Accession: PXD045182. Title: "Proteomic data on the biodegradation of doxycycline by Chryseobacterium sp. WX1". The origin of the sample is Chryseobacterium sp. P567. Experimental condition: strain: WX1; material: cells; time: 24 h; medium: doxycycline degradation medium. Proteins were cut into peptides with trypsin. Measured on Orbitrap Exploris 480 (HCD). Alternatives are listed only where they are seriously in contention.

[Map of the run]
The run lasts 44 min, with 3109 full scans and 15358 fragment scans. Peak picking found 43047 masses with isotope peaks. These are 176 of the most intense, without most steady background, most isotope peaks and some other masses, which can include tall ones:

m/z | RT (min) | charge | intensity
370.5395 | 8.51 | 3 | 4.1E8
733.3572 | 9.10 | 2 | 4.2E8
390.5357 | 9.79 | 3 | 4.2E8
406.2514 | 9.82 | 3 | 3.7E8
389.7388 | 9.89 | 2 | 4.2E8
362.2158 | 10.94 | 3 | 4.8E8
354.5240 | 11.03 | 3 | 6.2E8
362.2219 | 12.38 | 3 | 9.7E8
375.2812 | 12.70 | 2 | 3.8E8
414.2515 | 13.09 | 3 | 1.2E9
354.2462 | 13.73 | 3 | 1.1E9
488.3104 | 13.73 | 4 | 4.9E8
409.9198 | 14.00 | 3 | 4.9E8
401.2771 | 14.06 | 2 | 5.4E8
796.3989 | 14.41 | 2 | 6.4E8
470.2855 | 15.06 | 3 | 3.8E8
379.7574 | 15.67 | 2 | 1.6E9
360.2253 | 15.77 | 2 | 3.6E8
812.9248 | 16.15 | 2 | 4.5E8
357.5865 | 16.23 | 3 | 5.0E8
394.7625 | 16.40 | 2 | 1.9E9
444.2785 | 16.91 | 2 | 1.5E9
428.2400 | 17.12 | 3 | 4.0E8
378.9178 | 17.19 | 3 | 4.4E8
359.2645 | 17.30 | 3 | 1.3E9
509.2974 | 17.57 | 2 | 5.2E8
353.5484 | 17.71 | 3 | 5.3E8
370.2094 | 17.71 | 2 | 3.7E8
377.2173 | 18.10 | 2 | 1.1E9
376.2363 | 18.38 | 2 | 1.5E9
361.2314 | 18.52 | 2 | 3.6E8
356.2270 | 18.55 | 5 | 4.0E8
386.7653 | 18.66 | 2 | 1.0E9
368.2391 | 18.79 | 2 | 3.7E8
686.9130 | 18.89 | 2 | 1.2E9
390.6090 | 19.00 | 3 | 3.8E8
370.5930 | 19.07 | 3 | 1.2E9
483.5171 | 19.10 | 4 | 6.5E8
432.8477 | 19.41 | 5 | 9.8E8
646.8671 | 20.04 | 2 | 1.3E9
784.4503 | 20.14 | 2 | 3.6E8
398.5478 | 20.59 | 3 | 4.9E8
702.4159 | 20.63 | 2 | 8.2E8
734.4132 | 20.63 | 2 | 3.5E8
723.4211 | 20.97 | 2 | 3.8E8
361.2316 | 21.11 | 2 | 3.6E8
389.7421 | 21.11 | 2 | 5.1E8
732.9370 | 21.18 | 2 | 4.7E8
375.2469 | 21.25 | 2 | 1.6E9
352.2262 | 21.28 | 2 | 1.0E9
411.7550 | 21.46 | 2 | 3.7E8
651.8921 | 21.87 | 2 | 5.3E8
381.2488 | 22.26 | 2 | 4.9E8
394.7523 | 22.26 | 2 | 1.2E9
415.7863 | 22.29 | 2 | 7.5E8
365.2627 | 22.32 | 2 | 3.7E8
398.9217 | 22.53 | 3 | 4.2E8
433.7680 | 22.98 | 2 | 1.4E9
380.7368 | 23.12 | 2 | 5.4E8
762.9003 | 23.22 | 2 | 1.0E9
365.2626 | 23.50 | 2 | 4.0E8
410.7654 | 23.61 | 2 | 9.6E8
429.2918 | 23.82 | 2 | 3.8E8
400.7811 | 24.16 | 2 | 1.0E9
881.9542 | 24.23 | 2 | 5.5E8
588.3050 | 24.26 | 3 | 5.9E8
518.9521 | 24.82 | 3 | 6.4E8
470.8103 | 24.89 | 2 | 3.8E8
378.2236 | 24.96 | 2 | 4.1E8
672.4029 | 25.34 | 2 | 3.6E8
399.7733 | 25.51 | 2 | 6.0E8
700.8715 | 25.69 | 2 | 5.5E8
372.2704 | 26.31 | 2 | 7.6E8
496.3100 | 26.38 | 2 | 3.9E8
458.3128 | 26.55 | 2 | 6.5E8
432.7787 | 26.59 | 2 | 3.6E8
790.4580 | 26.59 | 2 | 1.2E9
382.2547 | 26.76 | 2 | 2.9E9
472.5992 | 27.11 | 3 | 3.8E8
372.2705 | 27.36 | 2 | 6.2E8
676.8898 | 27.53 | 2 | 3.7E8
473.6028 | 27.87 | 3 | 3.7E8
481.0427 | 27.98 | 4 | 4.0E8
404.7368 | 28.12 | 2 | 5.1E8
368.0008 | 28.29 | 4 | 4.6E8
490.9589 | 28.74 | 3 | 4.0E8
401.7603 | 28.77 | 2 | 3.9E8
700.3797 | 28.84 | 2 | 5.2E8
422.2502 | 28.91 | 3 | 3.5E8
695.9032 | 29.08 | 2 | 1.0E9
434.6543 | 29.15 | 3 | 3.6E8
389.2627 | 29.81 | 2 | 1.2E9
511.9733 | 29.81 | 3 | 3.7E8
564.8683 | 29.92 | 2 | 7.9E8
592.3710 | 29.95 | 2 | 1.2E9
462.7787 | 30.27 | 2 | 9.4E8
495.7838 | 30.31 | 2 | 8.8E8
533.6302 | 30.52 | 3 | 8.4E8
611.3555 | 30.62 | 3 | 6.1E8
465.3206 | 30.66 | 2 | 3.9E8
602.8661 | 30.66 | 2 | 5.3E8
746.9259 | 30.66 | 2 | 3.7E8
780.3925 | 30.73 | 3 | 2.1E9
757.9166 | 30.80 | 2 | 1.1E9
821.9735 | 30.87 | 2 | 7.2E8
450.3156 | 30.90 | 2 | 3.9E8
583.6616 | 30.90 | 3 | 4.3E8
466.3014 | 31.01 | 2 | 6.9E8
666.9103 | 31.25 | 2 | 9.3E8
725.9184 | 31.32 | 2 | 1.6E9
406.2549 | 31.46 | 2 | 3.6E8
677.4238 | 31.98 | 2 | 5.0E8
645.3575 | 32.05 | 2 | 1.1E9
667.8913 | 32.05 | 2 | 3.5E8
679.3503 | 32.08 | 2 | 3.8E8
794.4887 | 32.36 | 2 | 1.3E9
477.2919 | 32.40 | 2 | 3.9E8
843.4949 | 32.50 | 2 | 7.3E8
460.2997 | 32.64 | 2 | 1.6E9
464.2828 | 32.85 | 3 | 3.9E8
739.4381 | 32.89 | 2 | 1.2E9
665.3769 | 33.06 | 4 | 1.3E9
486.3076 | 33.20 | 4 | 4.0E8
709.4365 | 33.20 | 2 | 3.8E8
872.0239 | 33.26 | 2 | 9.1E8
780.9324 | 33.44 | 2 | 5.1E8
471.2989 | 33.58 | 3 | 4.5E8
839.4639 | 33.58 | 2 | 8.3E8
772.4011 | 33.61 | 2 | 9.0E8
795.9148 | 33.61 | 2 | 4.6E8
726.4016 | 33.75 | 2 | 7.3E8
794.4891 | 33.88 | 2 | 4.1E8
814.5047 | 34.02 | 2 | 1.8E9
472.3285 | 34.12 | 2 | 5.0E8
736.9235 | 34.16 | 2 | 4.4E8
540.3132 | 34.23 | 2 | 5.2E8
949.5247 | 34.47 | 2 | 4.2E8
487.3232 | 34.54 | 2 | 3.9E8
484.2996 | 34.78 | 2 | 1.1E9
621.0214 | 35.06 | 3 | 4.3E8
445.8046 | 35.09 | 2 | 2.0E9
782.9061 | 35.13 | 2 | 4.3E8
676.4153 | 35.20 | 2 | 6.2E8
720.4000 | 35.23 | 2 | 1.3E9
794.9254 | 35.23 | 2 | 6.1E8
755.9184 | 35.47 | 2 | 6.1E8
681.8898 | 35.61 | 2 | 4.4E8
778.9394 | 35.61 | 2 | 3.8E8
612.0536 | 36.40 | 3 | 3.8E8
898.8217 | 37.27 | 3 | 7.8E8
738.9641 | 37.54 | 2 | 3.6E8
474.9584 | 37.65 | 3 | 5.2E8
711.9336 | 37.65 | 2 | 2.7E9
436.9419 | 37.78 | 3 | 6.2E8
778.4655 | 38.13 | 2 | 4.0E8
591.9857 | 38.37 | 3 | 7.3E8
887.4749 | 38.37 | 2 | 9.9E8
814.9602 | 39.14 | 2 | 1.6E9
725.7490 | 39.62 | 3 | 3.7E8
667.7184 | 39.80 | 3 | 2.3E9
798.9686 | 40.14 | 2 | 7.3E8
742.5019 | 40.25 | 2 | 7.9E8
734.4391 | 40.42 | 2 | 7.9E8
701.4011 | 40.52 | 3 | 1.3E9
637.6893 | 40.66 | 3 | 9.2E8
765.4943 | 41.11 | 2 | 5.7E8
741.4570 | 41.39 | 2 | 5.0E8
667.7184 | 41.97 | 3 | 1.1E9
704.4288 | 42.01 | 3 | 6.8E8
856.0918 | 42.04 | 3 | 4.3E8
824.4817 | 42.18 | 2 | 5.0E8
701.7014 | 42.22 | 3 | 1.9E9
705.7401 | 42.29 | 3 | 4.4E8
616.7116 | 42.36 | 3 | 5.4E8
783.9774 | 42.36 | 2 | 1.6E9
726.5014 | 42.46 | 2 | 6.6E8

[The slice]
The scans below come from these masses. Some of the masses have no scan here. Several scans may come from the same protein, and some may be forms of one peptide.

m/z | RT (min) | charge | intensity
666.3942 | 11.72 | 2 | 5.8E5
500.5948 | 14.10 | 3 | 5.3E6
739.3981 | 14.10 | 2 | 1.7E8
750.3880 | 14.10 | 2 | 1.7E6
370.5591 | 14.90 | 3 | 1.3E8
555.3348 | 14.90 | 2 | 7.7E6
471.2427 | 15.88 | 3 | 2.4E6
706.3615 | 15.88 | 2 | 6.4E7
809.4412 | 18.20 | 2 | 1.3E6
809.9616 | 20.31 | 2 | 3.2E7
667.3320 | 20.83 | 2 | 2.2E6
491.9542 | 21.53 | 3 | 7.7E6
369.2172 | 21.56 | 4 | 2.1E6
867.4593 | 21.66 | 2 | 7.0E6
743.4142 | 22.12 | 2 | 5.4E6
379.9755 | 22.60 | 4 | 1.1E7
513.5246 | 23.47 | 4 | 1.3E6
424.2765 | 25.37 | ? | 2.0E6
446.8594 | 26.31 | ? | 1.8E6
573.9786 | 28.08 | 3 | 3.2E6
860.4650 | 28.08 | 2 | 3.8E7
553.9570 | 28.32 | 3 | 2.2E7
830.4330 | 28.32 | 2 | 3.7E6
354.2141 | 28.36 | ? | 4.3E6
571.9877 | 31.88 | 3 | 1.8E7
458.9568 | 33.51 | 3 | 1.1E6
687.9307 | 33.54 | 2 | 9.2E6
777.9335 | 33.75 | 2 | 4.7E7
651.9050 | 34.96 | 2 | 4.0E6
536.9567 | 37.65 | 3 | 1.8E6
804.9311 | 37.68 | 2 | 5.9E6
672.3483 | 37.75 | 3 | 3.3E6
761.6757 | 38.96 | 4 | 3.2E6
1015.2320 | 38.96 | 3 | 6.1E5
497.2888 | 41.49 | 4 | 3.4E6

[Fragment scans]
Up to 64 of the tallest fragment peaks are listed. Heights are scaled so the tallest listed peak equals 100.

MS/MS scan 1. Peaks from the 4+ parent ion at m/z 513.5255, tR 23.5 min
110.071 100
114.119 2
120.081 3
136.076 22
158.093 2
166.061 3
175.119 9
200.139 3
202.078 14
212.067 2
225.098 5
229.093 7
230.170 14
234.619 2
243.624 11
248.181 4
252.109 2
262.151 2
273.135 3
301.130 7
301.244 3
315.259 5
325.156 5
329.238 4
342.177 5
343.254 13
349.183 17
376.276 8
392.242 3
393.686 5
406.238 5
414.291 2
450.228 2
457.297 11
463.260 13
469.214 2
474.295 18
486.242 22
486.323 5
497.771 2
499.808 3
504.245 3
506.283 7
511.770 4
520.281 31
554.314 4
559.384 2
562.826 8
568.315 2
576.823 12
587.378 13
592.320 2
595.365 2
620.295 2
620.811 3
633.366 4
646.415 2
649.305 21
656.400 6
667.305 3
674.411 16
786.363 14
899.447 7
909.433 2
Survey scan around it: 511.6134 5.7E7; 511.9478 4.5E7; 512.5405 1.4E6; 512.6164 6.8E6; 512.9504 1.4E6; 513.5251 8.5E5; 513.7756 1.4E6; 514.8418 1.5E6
Top hit: (tmt)-IMLSHNNILHYHSSR
Conf.: 99%
Assigned peaks: 175.119 = y1+, 262.151 = y2+, 349.183 = y3+, 486.242 = y4+, 243.624 = y4++, 649.305 = y5+, 325.156 = y5++, 786.363 = y6+, 393.686 = y6++, 899.447 = y7+, 450.228 = y7++, 620.811 = y10++, 343.254 = b1+, 474.295 = b2+, 587.378 = b3+, 674.411 = b4+, 406.238 = b5++, 463.260 = b6++, 520.281 = b7++, 576.823 = b8++, 633.366 = b9++, 158.093 = y1-NH3+, 469.214 = y4-NH3+, 234.619 = y4-H2O++, 656.400 = b4-H2O+, 511.770 = b7-NH3++, 315.259 = a1+, 559.384 = a3+, 646.415 = a4+, 225.098 = internal SH, 229.093 = internal NN, 252.109 = internal HN, 273.135 = internal HY-CO, 301.130 = internal HY, 342.177 = internal NNI, 110.071 = H immonium, 136.076 = Y immonium, 230.170 = whole tag

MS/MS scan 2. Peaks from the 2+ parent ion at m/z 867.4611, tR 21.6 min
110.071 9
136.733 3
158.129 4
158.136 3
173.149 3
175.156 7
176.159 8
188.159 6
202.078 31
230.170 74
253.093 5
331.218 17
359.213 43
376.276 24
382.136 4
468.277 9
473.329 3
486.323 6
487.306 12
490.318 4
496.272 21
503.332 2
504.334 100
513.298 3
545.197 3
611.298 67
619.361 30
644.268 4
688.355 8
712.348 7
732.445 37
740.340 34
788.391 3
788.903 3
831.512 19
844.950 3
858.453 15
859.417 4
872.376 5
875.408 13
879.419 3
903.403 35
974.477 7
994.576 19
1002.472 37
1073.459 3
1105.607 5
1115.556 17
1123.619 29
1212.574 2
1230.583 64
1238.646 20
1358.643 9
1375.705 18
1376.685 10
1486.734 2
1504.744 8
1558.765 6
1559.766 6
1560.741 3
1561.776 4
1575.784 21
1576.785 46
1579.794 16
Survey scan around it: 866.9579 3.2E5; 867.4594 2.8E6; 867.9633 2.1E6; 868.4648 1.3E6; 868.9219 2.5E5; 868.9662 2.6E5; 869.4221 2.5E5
Top hit: (tmt)-EHDEYVLDQK(tmt)
Conf.: 99%
Assigned peaks: 376.276 = y1+, 504.334 = y2+, 619.361 = y3+, 732.445 = y4+, 831.512 = y5+, 994.576 = y6+, 1123.619 = y7+, 1238.646 = y8+, 1375.705 = y9+, 688.355 = y9++, 359.213 = b1+, 496.272 = b2+, 611.298 = b3+, 740.340 = b4+, 903.403 = b5+, 1002.472 = b6+, 1115.556 = b7+, 1230.583 = b8+, 1358.643 = b9+, 486.323 = y2-H2O+, 487.306 = y2-NH3+, 1105.607 = y7-H2O+, 1212.574 = b8-H2O+, 331.218 = a1+, 468.277 = a2+, 712.348 = a4+, 875.408 = a5+, 974.477 = a6+, 858.453 = p-H2O++, 253.093 = internal HD, 382.136 = internal HDE, 545.197 = internal HDEY, 110.071 = H immonium, 230.170 = whole tag

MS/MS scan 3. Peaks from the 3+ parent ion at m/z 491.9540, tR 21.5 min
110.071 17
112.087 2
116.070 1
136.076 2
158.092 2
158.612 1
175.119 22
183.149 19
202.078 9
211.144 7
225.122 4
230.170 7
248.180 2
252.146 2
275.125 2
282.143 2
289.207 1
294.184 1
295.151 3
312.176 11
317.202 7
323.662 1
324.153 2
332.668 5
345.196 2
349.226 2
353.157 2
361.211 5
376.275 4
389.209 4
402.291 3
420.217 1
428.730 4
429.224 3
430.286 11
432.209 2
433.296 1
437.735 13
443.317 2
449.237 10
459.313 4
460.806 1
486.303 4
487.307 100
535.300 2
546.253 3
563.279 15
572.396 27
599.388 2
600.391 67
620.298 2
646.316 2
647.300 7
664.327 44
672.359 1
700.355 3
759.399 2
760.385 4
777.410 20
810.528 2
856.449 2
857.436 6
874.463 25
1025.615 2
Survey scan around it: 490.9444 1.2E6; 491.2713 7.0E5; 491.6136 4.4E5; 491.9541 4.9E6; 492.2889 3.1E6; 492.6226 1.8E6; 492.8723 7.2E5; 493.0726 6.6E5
Top hit: (tmt)-SLGIPLTNHHR
Conf.: 99%
Assigned peaks: 175.119 = y1+, 312.176 = y2+, 449.237 = y3+, 225.122 = y3++, 563.279 = y4+, 282.143 = y4++, 664.327 = y5+, 332.668 = y5++, 777.410 = y6+, 389.209 = y6++, 874.463 = y7+, 437.735 = y7++, 317.202 = b1+, 430.286 = b2+, 487.307 = b3+, 600.391 = b4+, 810.528 = b6+, 1025.615 = b8+, 158.092 = y1-NH3+, 295.151 = y2-NH3+, 432.209 = y3-NH3+, 546.253 = y4-NH3+, 646.316 = y5-H2O+, 647.300 = y5-NH3+, 323.662 = y5-H2O++, 324.153 = y5-NH3++, 759.399 = y6-H2O+, 760.385 = y6-NH3+, 856.449 = y7-H2O+, 857.436 = y7-NH3+, 428.730 = y7-H2O++, 429.224 = y7-NH3++, 289.207 = a1+, 402.291 = a2+, 459.313 = a3+, 572.396 = a4+, 183.149 = internal IP-CO, 211.144 = internal IP, 275.125 = internal HH, 353.157 = internal TNH, 700.355 = internal PLTNHH, 110.071 = H immonium, 112.087 = R-NH3 immonium, 230.170 = whole tag

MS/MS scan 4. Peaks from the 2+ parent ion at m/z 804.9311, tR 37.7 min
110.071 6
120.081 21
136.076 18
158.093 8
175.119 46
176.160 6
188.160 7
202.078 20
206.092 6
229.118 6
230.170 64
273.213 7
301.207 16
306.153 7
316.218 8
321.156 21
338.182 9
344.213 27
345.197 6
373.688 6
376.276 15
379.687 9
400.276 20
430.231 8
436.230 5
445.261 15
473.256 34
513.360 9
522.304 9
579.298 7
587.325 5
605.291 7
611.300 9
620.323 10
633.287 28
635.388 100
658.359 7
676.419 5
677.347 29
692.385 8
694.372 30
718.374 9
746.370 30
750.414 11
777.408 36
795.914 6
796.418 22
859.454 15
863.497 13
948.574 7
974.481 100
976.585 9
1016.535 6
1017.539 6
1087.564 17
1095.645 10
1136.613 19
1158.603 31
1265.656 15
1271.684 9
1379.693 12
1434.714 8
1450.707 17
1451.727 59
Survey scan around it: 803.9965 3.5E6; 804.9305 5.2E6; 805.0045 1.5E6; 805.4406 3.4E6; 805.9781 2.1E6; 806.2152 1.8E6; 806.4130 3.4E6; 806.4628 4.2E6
Top hit: (tmt)-NEC(cam)IIDIAIYR
Conf.: 99%
Assigned peaks: 175.119 = y1+, 338.182 = y2+, 522.304 = y4+, 635.388 = y5+, 750.414 = y6+, 863.497 = y7+, 976.585 = y8+, 1136.613 = y9+, 1265.656 = y10+, 344.213 = b1+, 473.256 = b2+, 633.287 = b3+, 746.370 = b4+, 859.454 = b5+, 974.481 = b6+, 1087.564 = b7+, 1158.603 = b8+, 1271.684 = b9+, 158.093 = y1-NH3+, 321.156 = y2-NH3+, 316.218 = a1+, 445.261 = a2+, 605.291 = a3+, 718.374 = a4+, 796.418 = p-NH3++, 229.118 = internal ID, 136.076 = Y immonium, 230.170 = whole tag

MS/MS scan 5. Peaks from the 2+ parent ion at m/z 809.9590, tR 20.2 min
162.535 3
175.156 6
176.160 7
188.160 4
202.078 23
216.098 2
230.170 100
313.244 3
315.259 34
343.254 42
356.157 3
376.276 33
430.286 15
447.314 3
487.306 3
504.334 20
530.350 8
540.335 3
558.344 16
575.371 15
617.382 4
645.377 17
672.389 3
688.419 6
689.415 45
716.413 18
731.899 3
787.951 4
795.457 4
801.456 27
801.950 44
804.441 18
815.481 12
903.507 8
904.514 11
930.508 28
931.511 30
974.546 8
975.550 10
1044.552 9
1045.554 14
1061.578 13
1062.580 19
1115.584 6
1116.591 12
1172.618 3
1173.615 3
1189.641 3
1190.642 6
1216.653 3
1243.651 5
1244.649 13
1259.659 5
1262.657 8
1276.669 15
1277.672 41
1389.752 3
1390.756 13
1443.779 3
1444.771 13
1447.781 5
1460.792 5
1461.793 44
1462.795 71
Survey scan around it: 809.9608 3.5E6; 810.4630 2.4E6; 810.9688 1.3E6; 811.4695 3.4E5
Top hit: (tmt)-ISQSAVDNAQK(tmt)
Conf.: 99%
Assigned peaks: 376.276 = y1+, 504.334 = y2+, 575.371 = y3+, 689.415 = y4+, 804.441 = y5+, 903.507 = y6+, 974.546 = y7+, 1061.578 = y8+, 1189.641 = y9+, 1276.669 = y10+, 343.254 = b1+, 430.286 = b2+, 558.344 = b3+, 645.377 = b4+, 716.413 = b5+, 815.481 = b6+, 930.508 = b7+, 1044.552 = b8+, 1115.584 = b9+, 1243.651 = b10+, 487.306 = y2-NH3+, 672.389 = y4-NH3+, 1172.618 = y9-NH3+, 540.335 = b3-H2O+, 315.259 = a1+, 530.350 = a3+, 617.382 = a4+, 688.419 = a5+, 801.456 = p-NH3++, 216.098 = internal SQ, 230.170 = whole tag, 931.511 = b7+ 13C, 975.550 = y7+ 13C, 1173.615 = y9-NH3+ 13C

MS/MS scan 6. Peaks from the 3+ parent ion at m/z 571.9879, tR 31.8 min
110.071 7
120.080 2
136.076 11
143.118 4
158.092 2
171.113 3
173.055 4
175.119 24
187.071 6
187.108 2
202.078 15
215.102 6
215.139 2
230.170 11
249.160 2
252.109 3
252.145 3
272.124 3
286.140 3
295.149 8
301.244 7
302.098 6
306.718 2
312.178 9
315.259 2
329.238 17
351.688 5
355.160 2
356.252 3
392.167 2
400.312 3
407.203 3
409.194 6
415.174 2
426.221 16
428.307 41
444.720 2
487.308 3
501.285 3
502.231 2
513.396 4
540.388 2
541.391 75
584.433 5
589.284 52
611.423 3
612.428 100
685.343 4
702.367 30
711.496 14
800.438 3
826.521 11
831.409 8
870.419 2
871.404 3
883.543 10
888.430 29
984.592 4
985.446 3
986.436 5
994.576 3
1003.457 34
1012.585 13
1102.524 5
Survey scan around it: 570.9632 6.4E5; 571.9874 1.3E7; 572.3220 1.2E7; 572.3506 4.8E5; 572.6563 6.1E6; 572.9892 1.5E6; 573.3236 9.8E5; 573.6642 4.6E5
Top hit: (tmt)-VVLAVN(deam)GEIYNHR
Conf.: 99%
Assigned peaks: 175.119 = y1+, 312.178 = y2+, 426.221 = y3+, 589.284 = y4+, 295.149 = y4++, 702.367 = y5+, 351.688 = y5++, 831.409 = y6+, 888.430 = y7+, 444.720 = y7++, 1003.457 = y8+, 502.231 = y8++, 1102.524 = y9+, 329.238 = b1+, 428.307 = b2+, 541.391 = b3+, 612.428 = b4+, 711.496 = b5+, 826.521 = b6+, 883.543 = b7+, 1012.585 = b8+, 158.092 = y1-NH3+, 409.194 = y3-NH3+, 685.343 = y5-NH3+, 407.203 = y6-H2O++, 870.419 = y7-H2O+, 871.404 = y7-NH3+, 985.446 = y8-H2O+, 986.436 = y8-NH3+, 994.576 = b8-H2O+, 301.244 = a1+, 400.312 = a2+, 513.396 = a3+, 584.433 = a4+, 984.592 = a8+, 143.118 = internal AV-CO, 171.113 = internal AV, 173.055 = internal N(deam)G, 187.071 = internal GE, 187.108 = internal VN(deam)-CO, 215.102 = internal VN(deam), 252.109 = internal NH, 272.124 = internal VN(deam)G, 286.140 = internal AVN(deam), 302.098 = internal N(deam)GE, 415.174 = internal YNH, 110.071 = H immonium, 136.076 = Y immonium, 230.170 = whole tag

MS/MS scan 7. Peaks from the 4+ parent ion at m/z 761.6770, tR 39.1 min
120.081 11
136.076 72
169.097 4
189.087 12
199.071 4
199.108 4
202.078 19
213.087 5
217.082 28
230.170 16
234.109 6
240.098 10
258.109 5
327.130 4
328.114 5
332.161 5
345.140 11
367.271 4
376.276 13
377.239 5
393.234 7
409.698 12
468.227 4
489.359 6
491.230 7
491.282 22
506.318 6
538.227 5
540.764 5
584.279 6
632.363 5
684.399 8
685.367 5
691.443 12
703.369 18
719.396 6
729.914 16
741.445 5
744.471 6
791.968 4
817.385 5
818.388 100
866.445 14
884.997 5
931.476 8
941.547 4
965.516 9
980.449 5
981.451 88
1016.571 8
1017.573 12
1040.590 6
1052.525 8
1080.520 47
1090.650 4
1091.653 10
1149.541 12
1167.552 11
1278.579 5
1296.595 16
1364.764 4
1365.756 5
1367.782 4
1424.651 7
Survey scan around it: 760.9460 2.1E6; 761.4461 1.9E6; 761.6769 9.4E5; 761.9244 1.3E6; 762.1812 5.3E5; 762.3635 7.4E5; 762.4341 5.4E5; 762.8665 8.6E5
Top hit: (tmt)-VETGSYVPTLDATIYIENDK(tmt)K(tmt)
Conf.: 90%
Assigned peaks: 376.276 = y1+, 367.271 = y2++, 1091.653 = y5+, 1367.782 = y7+, 684.399 = y7++, 866.445 = b6+, 965.516 = b7+, 685.367 = b5-H2O+, 136.076 = Y immonium, 230.170 = whole tag

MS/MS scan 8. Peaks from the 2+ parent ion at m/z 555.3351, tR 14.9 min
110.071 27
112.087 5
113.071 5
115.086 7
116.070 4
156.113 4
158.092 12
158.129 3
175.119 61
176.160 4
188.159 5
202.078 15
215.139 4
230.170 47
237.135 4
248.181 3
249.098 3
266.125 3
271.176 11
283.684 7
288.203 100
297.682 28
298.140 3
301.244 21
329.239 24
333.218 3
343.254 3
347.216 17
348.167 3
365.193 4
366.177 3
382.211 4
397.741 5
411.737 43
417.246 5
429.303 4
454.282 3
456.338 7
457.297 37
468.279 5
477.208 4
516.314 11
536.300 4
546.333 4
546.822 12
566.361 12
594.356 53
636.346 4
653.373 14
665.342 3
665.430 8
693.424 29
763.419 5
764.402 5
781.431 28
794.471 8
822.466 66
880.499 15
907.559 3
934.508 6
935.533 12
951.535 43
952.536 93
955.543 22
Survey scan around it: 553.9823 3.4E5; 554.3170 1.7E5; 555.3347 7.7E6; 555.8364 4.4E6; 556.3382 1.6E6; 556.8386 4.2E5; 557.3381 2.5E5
Top hit: (tmt)-VQHVEIR
Conf.: 99%
Assigned peaks: 175.119 = y1+, 288.203 = y2+, 417.246 = y3+, 516.314 = y4+, 653.373 = y5+, 781.431 = y6+, 329.239 = b1+, 457.297 = b2+, 594.356 = b3+, 693.424 = b4+, 347.216 = b4++, 822.466 = b5+, 411.737 = b5++, 468.279 = b6++, 158.092 = y1-NH3+, 271.176 = y2-NH3+, 636.346 = y5-NH3+, 763.419 = y6-H2O+, 764.402 = y6-NH3+, 382.211 = y6-H2O++, 301.244 = a1+, 429.303 = a2+, 566.361 = a3+, 665.430 = a4+, 794.471 = a5+, 546.333 = p-H2O++, 546.822 = p-NH3++, 237.135 = internal HV, 266.125 = internal QH, 348.167 = internal HVE-H2O, 365.193 = internal QHV, 366.177 = internal HVE, 110.071 = H immonium, 112.087 = R-NH3 immonium, 230.170 = whole tag

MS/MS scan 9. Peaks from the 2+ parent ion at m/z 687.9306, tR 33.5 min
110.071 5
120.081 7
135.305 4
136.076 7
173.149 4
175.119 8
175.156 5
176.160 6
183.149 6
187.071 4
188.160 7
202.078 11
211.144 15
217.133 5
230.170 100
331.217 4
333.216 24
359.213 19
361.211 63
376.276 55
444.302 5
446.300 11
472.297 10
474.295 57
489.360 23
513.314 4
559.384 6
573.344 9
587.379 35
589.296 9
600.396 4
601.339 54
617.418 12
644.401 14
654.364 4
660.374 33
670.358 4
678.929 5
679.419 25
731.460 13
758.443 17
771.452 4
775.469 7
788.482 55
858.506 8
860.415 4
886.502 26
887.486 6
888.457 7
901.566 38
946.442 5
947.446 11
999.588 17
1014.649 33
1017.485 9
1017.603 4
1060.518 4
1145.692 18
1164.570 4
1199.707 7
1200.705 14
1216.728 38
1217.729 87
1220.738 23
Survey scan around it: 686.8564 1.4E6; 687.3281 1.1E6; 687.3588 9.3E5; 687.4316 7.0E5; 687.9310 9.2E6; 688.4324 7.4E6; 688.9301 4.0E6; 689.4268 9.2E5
Top hit: (tmt)-MLLGNQLK(tmt)
Conf.: 99%
Assigned peaks: 376.276 = y1+, 489.360 = y2+, 617.418 = y3+, 731.460 = y4+, 788.482 = y5+, 901.566 = y6+, 1014.649 = y7+, 361.211 = b1+, 474.295 = b2+, 587.379 = b3+, 644.401 = b4+, 758.443 = b5+, 886.502 = b6+, 999.588 = b7+, 600.396 = y3-NH3+, 771.452 = y5-NH3+, 333.216 = a1+, 446.300 = a2+, 559.384 = a3+, 858.506 = a6+, 678.929 = p-H2O++, 679.419 = p-NH3++, 230.170 = whole tag

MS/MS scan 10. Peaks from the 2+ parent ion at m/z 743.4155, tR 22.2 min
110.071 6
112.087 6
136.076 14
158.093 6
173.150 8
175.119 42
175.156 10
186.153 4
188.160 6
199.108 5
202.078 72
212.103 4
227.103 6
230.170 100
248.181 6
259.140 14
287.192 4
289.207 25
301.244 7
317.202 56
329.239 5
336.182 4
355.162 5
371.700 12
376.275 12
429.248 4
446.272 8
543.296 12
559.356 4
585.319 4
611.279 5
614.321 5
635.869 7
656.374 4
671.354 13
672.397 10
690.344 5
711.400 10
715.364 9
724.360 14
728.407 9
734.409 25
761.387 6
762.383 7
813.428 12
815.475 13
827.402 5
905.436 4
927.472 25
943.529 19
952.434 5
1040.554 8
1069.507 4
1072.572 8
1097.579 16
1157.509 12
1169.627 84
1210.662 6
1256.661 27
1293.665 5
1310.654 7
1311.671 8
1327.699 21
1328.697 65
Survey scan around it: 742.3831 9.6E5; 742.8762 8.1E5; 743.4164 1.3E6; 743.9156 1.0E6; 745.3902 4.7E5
Top hit: (tmt)-SPEQAANIGITR
Conf.: 99%
Assigned peaks: 175.119 = y1+, 446.272 = y4+, 559.356 = y5+, 815.475 = y8+, 943.529 = y9+, 1072.572 = y10+, 1169.627 = y11+, 585.319 = y11++, 317.202 = b1+, 543.296 = b3+, 671.354 = b4+, 813.428 = b6+, 927.472 = b7+, 1040.554 = b8+, 1097.579 = b9+, 1210.662 = b10+, 158.093 = y1-NH3+, 259.140 = y2-NH3+, 429.248 = y4-NH3+, 656.374 = y6-NH3+, 289.207 = a1+, 734.409 = p-H2O++, 199.108 = internal PE-CO, 227.103 = internal PE, 355.162 = internal PEQ, 611.279 = internal PEQAAN, 112.087 = R-NH3 immonium, 230.170 = whole tag

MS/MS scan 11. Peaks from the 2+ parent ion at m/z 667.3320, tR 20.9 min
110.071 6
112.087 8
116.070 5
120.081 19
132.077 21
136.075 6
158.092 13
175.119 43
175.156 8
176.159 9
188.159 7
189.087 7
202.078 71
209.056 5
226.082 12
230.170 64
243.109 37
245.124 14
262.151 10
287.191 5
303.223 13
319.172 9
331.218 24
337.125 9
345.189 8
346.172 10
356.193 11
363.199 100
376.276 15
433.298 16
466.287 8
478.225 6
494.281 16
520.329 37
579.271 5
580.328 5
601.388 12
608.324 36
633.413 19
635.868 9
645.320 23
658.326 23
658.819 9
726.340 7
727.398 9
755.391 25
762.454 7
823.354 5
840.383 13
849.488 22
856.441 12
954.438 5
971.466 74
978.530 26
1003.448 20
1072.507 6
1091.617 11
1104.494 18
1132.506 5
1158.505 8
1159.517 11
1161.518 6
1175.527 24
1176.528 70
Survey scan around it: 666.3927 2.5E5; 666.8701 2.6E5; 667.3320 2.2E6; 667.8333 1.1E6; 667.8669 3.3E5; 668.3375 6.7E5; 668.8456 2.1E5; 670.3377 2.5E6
Top hit: (tmt)-TYNFTDTSR
Conf.: 99%
Assigned peaks: 175.119 = y1+, 262.151 = y2+, 363.199 = y3+, 478.225 = y4+, 579.271 = y5+, 726.340 = y6+, 840.383 = y7+, 1003.448 = y8+, 331.218 = b1+, 494.281 = b2+, 608.324 = b3+, 755.391 = b4+, 856.441 = b5+, 971.466 = b6+, 1072.507 = b7+, 158.092 = y1-NH3+, 245.124 = y2-NH3+, 345.189 = y3-H2O+, 346.172 = y3-NH3+, 823.354 = y7-NH3+, 954.438 = b6-NH3+, 303.223 = a1+, 466.287 = a2+, 580.328 = a3+, 727.398 = a4+, 658.326 = p-H2O++, 658.819 = p-NH3++, 189.087 = internal TS, 112.087 = R-NH3 immonium, 120.081 = F immonium, 136.075 = Y immonium, 230.170 = whole tag

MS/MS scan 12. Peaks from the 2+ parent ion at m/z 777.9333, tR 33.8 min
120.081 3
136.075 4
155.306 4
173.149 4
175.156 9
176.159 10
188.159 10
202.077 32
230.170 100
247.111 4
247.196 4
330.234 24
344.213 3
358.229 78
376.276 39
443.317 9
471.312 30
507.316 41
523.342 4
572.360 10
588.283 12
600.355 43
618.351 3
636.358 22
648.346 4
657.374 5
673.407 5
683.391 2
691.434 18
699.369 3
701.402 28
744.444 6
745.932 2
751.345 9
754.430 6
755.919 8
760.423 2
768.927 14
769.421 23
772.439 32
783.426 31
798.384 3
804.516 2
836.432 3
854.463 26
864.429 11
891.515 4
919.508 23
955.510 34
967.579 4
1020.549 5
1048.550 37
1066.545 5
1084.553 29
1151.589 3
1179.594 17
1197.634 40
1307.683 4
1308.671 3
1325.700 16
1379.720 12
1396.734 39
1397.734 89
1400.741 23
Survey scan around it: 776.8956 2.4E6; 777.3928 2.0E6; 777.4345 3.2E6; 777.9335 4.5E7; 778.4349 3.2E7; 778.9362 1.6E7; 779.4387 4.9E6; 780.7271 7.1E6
Top hit: (tmt)-QLETAFEMK(tmt)
Conf.: 99%
Assigned peaks: 376.276 = y1+, 507.316 = y2+, 636.358 = y3+, 783.426 = y4+, 854.463 = y5+, 955.510 = y6+, 1084.553 = y7+, 1197.634 = y8+, 358.229 = b1+, 471.312 = b2+, 600.355 = b3+, 701.402 = b4+, 772.439 = b5+, 919.508 = b6+, 1048.550 = b7+, 1179.594 = b8+, 618.351 = y3-H2O+, 1066.545 = y7-H2O+, 683.391 = b4-H2O+, 754.430 = b5-H2O+, 330.234 = a1+, 443.317 = a2+, 572.360 = a3+, 673.407 = a4+, 744.444 = a5+, 891.515 = a6+, 1020.549 = a7+, 1151.589 = a8+, 768.927 = p-H2O++, 769.421 = p-NH3++, 120.081 = F immonium, 230.170 = whole tag

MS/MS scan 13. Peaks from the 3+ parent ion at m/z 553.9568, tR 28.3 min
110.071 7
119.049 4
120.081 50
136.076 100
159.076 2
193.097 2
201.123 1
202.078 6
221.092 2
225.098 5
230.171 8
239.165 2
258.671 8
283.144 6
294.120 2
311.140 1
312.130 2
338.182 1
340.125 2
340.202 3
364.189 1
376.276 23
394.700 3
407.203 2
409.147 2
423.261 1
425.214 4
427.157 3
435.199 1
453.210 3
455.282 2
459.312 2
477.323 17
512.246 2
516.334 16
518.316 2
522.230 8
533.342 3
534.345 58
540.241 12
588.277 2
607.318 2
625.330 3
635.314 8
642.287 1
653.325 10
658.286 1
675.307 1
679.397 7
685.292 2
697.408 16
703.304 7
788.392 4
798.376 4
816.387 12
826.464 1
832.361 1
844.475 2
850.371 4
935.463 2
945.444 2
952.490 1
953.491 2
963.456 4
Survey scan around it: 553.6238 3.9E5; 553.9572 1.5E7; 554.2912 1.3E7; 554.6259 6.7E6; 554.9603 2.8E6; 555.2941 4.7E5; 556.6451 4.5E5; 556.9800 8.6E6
Top hit: IDSHSLYFYGTK(tmt)
Conf.: 99%
Assigned peaks: 376.276 = y1+, 477.323 = y2+, 239.165 = y2++, 534.345 = y3+, 697.408 = y4+, 844.475 = y5+, 453.210 = b4+, 540.241 = b5+, 653.325 = b6+, 816.387 = b7+, 963.456 = b8+, 459.312 = y2-H2O+, 516.334 = y3-H2O+, 258.671 = y3-H2O++, 679.397 = y4-H2O+, 340.202 = y4-H2O++, 826.464 = y5-H2O+, 435.199 = b4-H2O+, 522.230 = b5-H2O+, 635.314 = b6-H2O+, 798.376 = b7-H2O+, 945.444 = b8-H2O+, 201.123 = a2+, 425.214 = a4+, 512.246 = a5+, 625.330 = a6+, 788.392 = a7+, 935.463 = a8+, 159.076 = internal GT, 193.097 = internal YG-CO, 221.092 = internal YG, 225.098 = internal SH, 283.144 = internal YF-CO, 294.120 = internal SHS-H2O, 311.140 = internal YF, 312.130 = internal SHS, 338.182 = internal HSL, 340.125 = internal DSH, 364.189 = internal SLY, 427.157 = internal DSHS, 110.071 = H immonium, 120.081 = F immonium, 136.076 = Y immonium, 230.171 = whole tag

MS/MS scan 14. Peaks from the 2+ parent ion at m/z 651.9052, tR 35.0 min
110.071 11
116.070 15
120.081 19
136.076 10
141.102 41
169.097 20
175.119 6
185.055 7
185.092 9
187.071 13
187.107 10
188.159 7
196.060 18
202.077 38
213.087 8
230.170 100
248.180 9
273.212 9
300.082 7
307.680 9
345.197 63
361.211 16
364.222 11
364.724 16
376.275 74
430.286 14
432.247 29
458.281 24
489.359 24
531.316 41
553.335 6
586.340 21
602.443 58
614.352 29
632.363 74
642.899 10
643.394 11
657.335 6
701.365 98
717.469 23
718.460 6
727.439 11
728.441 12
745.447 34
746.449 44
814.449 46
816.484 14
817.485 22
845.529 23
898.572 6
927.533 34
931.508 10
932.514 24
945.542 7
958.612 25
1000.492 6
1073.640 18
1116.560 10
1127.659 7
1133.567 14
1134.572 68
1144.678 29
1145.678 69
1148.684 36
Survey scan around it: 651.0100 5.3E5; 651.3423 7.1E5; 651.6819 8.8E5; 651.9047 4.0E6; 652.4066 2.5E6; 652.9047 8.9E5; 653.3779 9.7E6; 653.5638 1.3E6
Top hit: (tmt)-DLQDILK(tmt)
Conf.: 90%
Assigned peaks: 376.275 = y1+, 489.359 = y2+, 602.443 = y3+, 717.469 = y4+, 845.529 = y5+, 958.612 = y6+, 345.197 = b1+, 458.281 = b2+, 586.340 = b3+, 701.365 = b4+, 814.449 = b5+, 927.533 = b6+, 430.286 = a2+, 642.899 = p-H2O++, 643.394 = p-NH3++, 230.170 = whole tag

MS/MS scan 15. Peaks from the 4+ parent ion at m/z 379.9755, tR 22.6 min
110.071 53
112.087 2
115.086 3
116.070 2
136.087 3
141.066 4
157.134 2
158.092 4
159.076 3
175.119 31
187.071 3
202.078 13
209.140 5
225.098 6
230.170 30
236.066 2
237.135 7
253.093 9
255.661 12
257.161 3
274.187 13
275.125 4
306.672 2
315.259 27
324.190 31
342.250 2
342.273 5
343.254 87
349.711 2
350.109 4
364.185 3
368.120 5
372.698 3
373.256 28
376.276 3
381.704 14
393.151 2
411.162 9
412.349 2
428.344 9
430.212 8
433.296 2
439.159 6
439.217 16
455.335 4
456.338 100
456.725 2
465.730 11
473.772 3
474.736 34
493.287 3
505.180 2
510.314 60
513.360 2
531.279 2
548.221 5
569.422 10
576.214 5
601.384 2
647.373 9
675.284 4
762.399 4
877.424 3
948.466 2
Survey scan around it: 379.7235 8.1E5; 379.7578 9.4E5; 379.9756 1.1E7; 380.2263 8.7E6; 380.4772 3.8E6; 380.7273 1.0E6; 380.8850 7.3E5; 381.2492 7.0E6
Top hit: (tmt)-ILIADDHHVVR
Conf.: 99%
Assigned peaks: 175.119 = y1+, 274.187 = y2+, 373.256 = y3+, 510.314 = y4+, 255.661 = y4++, 647.373 = y5+, 324.190 = y5++, 762.399 = y6+, 381.704 = y6++, 877.424 = y7+, 439.217 = y7++, 948.466 = y8+, 474.736 = y8++, 531.279 = y9++, 343.254 = b1+, 456.338 = b2+, 569.422 = b3+, 158.092 = y1-NH3+, 257.161 = y2-NH3+, 493.287 = y4-NH3+, 372.698 = y6-H2O++, 430.212 = y7-H2O++, 465.730 = y8-H2O++, 315.259 = a1+, 428.344 = a2+, 159.076 = internal AD-CO, 187.071 = internal AD, 209.140 = internal HV-CO, 225.098 = internal DH-CO, 237.135 = internal HV, 253.093 = internal DH, 275.125 = internal HH, 368.120 = internal DDH, 439.159 = internal ADDH, 505.180 = internal DDHH, 110.071 = H immonium, 112.087 = R-NH3 immonium, 230.170 = whole tag

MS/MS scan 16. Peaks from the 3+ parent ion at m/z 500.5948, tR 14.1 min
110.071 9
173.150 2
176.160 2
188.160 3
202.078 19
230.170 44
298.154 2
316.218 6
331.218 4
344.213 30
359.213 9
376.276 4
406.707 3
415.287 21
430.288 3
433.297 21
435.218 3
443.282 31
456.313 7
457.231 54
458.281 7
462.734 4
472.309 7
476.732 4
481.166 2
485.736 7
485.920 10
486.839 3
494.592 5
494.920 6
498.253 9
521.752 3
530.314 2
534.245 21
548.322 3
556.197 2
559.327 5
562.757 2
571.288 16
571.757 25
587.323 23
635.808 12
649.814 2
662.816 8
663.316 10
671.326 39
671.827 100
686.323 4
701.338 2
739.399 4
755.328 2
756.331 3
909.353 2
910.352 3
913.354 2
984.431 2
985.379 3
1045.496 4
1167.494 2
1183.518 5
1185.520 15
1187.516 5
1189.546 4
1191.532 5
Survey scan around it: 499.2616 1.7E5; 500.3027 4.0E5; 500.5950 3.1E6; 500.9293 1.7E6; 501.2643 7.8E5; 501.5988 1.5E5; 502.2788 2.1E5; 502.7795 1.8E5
Top hit: (tmt)-EVETQNDGK(tmt) + a sodium ion in place of a proton (+21.982 Da) (site open)
Conf.: 90%
Assigned peaks: 376.276 = y1+, 433.297 = y2+, 406.707 = y5++, 457.231 = y6++, 521.752 = y7++, 571.288 = y8++, 359.213 = b1+, 458.281 = b2+, 587.323 = b3+, 415.287 = y2-H2O+, 331.218 = a1+, 430.288 = a2+, 559.327 = a3+, 494.592 = p-H2O+++, 494.920 = p-NH3+++, 481.166 = internal TQND(na), 230.170 = whole tag

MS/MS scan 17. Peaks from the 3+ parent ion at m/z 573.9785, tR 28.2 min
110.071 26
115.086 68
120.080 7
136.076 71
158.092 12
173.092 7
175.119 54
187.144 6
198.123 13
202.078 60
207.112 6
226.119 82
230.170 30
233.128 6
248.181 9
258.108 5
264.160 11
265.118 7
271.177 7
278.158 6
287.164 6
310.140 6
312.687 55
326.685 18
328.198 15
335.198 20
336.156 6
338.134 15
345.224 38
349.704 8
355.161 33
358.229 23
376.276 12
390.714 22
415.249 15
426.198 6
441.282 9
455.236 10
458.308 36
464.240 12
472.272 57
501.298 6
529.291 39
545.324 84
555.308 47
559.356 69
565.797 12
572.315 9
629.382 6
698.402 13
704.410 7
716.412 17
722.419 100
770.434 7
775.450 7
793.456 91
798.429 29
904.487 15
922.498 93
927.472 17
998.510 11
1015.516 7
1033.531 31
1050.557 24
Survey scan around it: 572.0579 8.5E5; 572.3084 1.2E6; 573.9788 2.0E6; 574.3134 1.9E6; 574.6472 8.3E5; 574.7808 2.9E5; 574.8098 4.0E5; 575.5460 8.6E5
Top hit: (tmt)-QGGTPQEAYTLGLR
Conf.: 99%
Assigned peaks: 175.119 = y1+, 345.224 = y3+, 458.308 = y4+, 559.356 = y5+, 722.419 = y6+, 793.456 = y7+, 922.498 = y8+, 1050.557 = y9+, 358.229 = b1+, 415.249 = b2+, 472.272 = b3+, 798.429 = b6+, 927.472 = b7+, 998.510 = b8+, 158.092 = y1-NH3+, 271.177 = y2-NH3+, 328.198 = y3-NH3+, 441.282 = y4-NH3+, 704.410 = y6-H2O+, 775.450 = y7-H2O+, 904.487 = y8-H2O+, 1033.531 = y9-NH3+, 565.797 = y10-NH3++, 555.308 = b4-H2O+, 770.434 = a6+, 198.123 = internal PQ-CO, 226.119 = internal PQ, 258.108 = internal QE, 265.118 = internal YT, 336.156 = internal AYT, 355.161 = internal PQE, 426.198 = internal PQEA, 136.076 = Y immonium, 230.170 = whole tag

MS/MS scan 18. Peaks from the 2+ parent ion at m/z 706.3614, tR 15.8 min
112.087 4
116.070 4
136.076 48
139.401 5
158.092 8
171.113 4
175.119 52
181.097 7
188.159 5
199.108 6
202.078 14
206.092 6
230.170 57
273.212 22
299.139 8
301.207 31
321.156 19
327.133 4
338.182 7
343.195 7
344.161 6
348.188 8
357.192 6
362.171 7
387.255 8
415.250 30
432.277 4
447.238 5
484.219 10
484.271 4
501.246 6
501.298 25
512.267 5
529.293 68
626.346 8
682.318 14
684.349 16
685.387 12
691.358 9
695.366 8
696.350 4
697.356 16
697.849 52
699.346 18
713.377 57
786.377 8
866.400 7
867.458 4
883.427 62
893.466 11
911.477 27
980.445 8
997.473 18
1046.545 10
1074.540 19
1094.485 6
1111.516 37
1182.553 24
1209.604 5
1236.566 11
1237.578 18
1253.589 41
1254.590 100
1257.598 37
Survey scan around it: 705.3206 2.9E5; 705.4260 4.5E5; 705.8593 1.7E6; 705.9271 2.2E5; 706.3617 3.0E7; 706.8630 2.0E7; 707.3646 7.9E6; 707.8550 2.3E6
Top hit: (tmt)-ANNPSPTYYR
Conf.: 99%
Assigned peaks: 175.119 = y1+, 338.182 = y2+, 501.246 = y3+, 699.346 = y5+, 786.377 = y6+, 883.427 = y7+, 997.473 = y8+, 1111.516 = y9+, 301.207 = b1+, 415.250 = b2+, 529.293 = b3+, 626.346 = b4+, 713.377 = b5+, 911.477 = b7+, 1074.540 = b8+, 158.092 = y1-NH3+, 321.156 = y2-NH3+, 484.219 = y3-NH3+, 682.318 = y5-NH3+, 866.400 = y7-NH3+, 980.445 = y8-NH3+, 1094.485 = y9-NH3+, 512.267 = b3-NH3+, 695.366 = b5-H2O+, 696.350 = b5-NH3+, 893.466 = b7-H2O+, 273.212 = a1+, 387.255 = a2+, 501.298 = a3+, 685.387 = a5+, 1046.545 = a8+, 697.356 = p-H2O++, 697.849 = p-NH3++, 171.113 = internal PT-CO, 181.097 = internal PT-H2O, 199.108 = internal PT, 299.139 = internal YY-CO, 327.133 = internal YY, 344.161 = internal PTY-H2O, 362.171 = internal PTY, 112.087 = R-NH3 immonium, 136.076 = Y immonium, 230.170 = whole tag

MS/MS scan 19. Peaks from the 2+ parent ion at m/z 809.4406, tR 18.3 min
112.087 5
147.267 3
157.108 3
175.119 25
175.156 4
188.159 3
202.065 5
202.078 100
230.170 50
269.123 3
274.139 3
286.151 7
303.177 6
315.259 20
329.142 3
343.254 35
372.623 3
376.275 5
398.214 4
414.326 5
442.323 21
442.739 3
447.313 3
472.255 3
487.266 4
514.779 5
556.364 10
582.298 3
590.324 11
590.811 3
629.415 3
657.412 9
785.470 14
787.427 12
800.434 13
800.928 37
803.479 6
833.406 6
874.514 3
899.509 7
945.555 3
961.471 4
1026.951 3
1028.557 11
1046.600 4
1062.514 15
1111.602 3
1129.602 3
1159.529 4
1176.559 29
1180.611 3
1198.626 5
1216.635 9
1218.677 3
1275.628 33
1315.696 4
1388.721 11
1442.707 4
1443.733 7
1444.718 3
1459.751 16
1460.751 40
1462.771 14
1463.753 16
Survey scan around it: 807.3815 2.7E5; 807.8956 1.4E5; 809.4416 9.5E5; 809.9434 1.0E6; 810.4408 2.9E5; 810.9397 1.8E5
Top hit: (tmt)-LVNTQNETSVQR
Conf.: 99%
Assigned peaks: 175.119 = y1+, 303.177 = y2+, 590.324 = y5+, 833.406 = y7+, 961.471 = y8+, 1062.514 = y9+, 1176.559 = y10+, 1275.628 = y11+, 343.254 = b1+, 442.323 = b2+, 556.364 = b3+, 657.412 = b4+, 785.470 = b5+, 899.509 = b6+, 1028.557 = b7+, 1129.602 = b8+, 1216.635 = b9+, 1315.696 = b10+, 157.108 = y1-H2O+, 286.151 = y2-NH3+, 472.255 = y4-NH3+, 1159.529 = y10-NH3+, 1111.602 = b8-H2O+, 1198.626 = b9-H2O+, 315.259 = a1+, 414.326 = a2+, 629.415 = a4+, 800.434 = p-H2O++, 800.928 = p-NH3++, 112.087 = R-NH3 immonium, 230.170 = whole tag

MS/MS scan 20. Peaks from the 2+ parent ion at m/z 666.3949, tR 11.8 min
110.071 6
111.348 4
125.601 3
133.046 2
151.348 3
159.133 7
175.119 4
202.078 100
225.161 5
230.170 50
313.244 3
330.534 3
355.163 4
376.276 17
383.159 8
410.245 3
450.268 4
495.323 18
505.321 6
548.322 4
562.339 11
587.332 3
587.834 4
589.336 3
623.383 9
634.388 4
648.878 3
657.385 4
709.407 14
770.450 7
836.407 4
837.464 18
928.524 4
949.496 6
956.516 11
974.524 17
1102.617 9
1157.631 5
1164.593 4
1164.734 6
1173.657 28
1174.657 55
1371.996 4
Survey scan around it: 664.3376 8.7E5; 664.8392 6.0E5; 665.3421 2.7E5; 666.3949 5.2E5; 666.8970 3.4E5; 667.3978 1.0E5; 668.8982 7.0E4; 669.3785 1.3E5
Top hit: K(tmt)HQFGEK(tmt)
Conf.: 70%
Could also be: (tmt)-KHQFGEK(tmt) (25%)
The doubt is over which residue is modified.
Assigned peaks (best match): 376.276 = y1+, 505.321 = y2+, 562.339 = y3+, 709.407 = y4+, 837.464 = y5+, 974.524 = y6+, 495.323 = b2+, 623.383 = b3+, 770.450 = b4+, 956.516 = b6+, 928.524 = a6+, 657.385 = p-H2O++, 110.071 = H immonium, 230.170 = whole tag

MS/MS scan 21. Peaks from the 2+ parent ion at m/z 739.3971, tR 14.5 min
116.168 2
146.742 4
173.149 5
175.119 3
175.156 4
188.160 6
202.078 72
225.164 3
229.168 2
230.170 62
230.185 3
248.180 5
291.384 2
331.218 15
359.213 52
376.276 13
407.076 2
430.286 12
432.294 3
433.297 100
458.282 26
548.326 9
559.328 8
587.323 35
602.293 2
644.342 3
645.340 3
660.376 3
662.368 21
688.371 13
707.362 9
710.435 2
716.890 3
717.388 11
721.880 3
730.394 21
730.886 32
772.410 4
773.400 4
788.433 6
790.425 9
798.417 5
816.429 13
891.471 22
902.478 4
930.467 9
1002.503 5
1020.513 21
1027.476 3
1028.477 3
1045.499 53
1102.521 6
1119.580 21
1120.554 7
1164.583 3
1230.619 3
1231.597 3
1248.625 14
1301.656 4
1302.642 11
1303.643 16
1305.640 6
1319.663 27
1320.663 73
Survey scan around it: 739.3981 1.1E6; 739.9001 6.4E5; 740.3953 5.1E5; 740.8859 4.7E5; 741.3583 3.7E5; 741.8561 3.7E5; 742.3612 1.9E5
Compared with scan 16, the neutral mass is about 21.98 Da lighter. Shared peaks include scan 16's b1+, b2+, b3+, y1+ and y2+.
Top hit: (tmt)-EVETQNDGK(tmt)
Conf.: 99%
Assigned peaks: 376.276 = y1+, 433.297 = y2+, 548.326 = y3+, 662.368 = y4+, 790.425 = y5+, 891.471 = y6+, 1020.513 = y7+, 1119.580 = y8+, 359.213 = b1+, 458.282 = b2+, 587.323 = b3+, 688.371 = b4+, 816.429 = b5+, 930.467 = b6+, 1045.499 = b7+, 1102.521 = b8+, 645.340 = y4-NH3+, 772.410 = y5-H2O+, 773.400 = y5-NH3+, 1002.503 = y7-H2O+, 798.417 = b5-H2O+, 1028.477 = b7-NH3+, 331.218 = a1+, 430.286 = a2+, 559.328 = a3+, 660.376 = a4+, 788.433 = a5+, 902.478 = a6+, 730.394 = p-H2O++, 730.886 = p-NH3++, 230.170 = whole tag

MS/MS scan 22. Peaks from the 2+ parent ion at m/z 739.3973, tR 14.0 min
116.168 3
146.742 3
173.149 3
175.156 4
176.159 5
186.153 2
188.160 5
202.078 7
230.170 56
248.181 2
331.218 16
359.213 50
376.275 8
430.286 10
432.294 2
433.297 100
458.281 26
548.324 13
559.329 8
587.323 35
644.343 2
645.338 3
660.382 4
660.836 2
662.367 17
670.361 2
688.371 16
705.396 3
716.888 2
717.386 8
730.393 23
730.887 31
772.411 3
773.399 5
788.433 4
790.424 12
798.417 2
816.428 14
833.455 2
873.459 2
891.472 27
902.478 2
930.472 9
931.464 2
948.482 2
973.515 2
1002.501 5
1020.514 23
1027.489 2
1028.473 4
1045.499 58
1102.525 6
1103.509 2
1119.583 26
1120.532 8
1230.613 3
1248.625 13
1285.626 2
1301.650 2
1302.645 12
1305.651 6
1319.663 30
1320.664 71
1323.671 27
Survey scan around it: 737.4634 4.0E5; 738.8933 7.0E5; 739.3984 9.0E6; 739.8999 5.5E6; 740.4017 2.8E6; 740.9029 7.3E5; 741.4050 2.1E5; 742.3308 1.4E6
Same precursor as scan 21. Shared peaks include that scan's y1+, y2+, y3+, y4+, y5+, y6+, y7+ and y8+.
Top hit: (tmt)-EVETQNDGK(tmt)
Conf.: 99%
Assigned peaks: 376.275 = y1+, 433.297 = y2+, 548.324 = y3+, 662.367 = y4+, 790.424 = y5+, 891.472 = y6+, 1020.514 = y7+, 1119.583 = y8+, 359.213 = b1+, 458.281 = b2+, 587.323 = b3+, 688.371 = b4+, 816.428 = b5+, 930.472 = b6+, 1045.499 = b7+, 1102.525 = b8+, 645.338 = y4-NH3+, 772.411 = y5-H2O+, 773.399 = y5-NH3+, 873.459 = y6-H2O+, 1002.501 = y7-H2O+, 670.361 = b4-H2O+, 798.417 = b5-H2O+, 1027.489 = b7-H2O+, 1028.473 = b7-NH3+, 331.218 = a1+, 430.286 = a2+, 559.329 = a3+, 788.433 = a5+, 902.478 = a6+, 730.393 = p-H2O++, 730.887 = p-NH3++, 230.170 = whole tag

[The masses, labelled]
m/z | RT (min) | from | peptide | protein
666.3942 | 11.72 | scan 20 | K(tmt)HQFGEK(tmt) (site uncertain) | Ferric uptake regulation protein (A0A4U8VKR4)
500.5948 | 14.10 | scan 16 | (tmt)-EVETQNDGK(tmt) with a sodium ion in place of a proton (+21.982 Da) (unlocalised) | Thioredoxin (A0A411DMS5)
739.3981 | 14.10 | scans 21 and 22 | (tmt)-EVETQNDGK(tmt) | Thioredoxin (A0A411DMS5)
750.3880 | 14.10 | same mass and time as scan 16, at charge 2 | (tmt)-EVETQNDGK(tmt) and a sodium ion in place of a proton (+21.982 Da), position not fixed by the fragments | Thioredoxin (A0A411DMS5)
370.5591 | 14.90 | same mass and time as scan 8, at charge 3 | (tmt)-VQHVEIR | Adenosine kinase (A0A411DMC6)
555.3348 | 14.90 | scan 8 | (tmt)-VQHVEIR | Adenosine kinase (A0A411DMC6)
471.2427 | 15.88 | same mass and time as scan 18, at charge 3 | (tmt)-ANNPSPTYYR | Carboxypeptidase regulatory-like domain-containing protein (A0A411DRC8)
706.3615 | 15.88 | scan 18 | (tmt)-ANNPSPTYYR | Carboxypeptidase regulatory-like domain-containing protein (A0A411DRC8)
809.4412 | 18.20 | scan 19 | (tmt)-LVNTQNETSVQR | Carboxypeptidase regulatory-like domain-containing protein (A0A411DRC8)
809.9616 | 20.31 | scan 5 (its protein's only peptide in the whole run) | (tmt)-ISQSAVDNAQK(tmt) | TolC family protein (A0A411DS24) (rests on one peptide)
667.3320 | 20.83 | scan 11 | (tmt)-TYNFTDTSR | Carboxypeptidase regulatory-like domain-containing protein (A0A411DRC8)
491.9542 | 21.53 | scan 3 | (tmt)-SLGIPLTNHHR | 3'-5' exonuclease (A0A1Z3W5R7)
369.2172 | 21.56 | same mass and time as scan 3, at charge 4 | (tmt)-SLGIPLTNHHR | 3'-5' exonuclease (A0A1Z3W5R7)
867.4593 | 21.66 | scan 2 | (tmt)-EHDEYVLDQK(tmt) | Thioredoxin (A0A411DMS5)
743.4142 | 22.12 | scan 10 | (tmt)-SPEQAANIGITR | Carboxypeptidase regulatory-like domain-containing protein (A0A411DRC8)
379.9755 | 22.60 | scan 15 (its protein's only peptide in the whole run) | (tmt)-ILIADDHHVVR | DNA-binding response regulator (A0AAD0YT44) (rests on one peptide)
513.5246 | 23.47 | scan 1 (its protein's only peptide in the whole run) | (tmt)-IMLSHNNILHYHSSR | LUD domain-containing protein (A0A411DRC5) (rests on one peptide)
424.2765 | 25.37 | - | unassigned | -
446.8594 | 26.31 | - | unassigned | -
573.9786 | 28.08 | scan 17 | (tmt)-QGGTPQEAYTLGLR | Carboxypeptidase regulatory-like domain-containing protein (A0A411DRC8)
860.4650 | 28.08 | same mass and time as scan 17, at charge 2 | (tmt)-QGGTPQEAYTLGLR | Carboxypeptidase regulatory-like domain-containing protein (A0A411DRC8)
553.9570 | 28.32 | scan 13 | IDSHSLYFYGTK(tmt) | Ferric uptake regulation protein (A0A4U8VKR4)
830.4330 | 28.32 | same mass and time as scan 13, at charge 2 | IDSHSLYFYGTK(tmt) | Ferric uptake regulation protein (A0A4U8VKR4)
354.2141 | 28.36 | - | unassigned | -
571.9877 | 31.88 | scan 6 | (tmt)-VVLAVN(deam)GEIYNHR | asparagine synthase (glutamine-hydrolyzing) (A0AAD0YZP2)
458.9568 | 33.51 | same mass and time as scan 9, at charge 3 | (tmt)-MLLGNQLK(tmt) | Thioredoxin (A0A411DMS5)
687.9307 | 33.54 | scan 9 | (tmt)-MLLGNQLK(tmt) | Thioredoxin (A0A411DMS5)
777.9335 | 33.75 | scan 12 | (tmt)-QLETAFEMK(tmt) | Adenosine kinase (A0A411DMC6)
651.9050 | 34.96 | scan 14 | (tmt)-DLQDILK(tmt) | Adenosine kinase (A0A411DMC6)
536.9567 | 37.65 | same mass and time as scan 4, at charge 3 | (tmt)-NEC(cam)IIDIAIYR | 3'-5' exonuclease (A0A1Z3W5R7)
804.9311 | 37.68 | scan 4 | (tmt)-NEC(cam)IIDIAIYR | 3'-5' exonuclease (A0A1Z3W5R7)
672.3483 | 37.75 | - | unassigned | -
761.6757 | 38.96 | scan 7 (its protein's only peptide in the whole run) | (tmt)-VETGSYVPTLDATIYIENDK(tmt)K(tmt) | DUF4292 domain-containing protein (A0A411DSF3) (rests on one peptide)
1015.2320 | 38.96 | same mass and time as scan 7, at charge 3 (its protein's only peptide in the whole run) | (tmt)-VETGSYVPTLDATIYIENDK(tmt)K(tmt) | DUF4292 domain-containing protein (A0A411DSF3) (rests on one peptide)
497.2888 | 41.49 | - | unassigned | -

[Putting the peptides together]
- Scans 2, 9, 16, 21 and 22: 3 peptides of Thioredoxin (EU348_10945, A0A411DMS5, Chryseobacterium indologenes). These scans cover residues 31-47 and 62-71 of its 187 residues.
- Scans 3 and 4: 2 peptides of 3'-5' exonuclease (EG352_14140, A0A1Z3W5R7, Chryseobacterium indologenes). These scans cover residues 16-26 and 135-145 of its 407 residues.
- Scans 8, 12 and 14: 3 peptides of Adenosine kinase (EU348_09925, A0A411DMC6, Chryseobacterium indologenes). These scans cover residues 232-238, 260-266 and 295-303 of its 502 residues.
- Scans 10, 11, 17, 18 and 19: 5 peptides of Carboxypeptidase regulatory-like domain-containing protein (EU348_17620, A0A411DRC8, Chryseobacterium indologenes). These scans cover residues 386-395, 408-419, 476-484, 683-694 and 802-815 of its 958 residues.
- Scans 13 and 20: 2 peptides of Ferric uptake regulation protein (EG352_10795, A0A4U8VKR4, Chryseobacterium indologenes). These scans cover residues 82-88 and 144-155 of its 157 residues.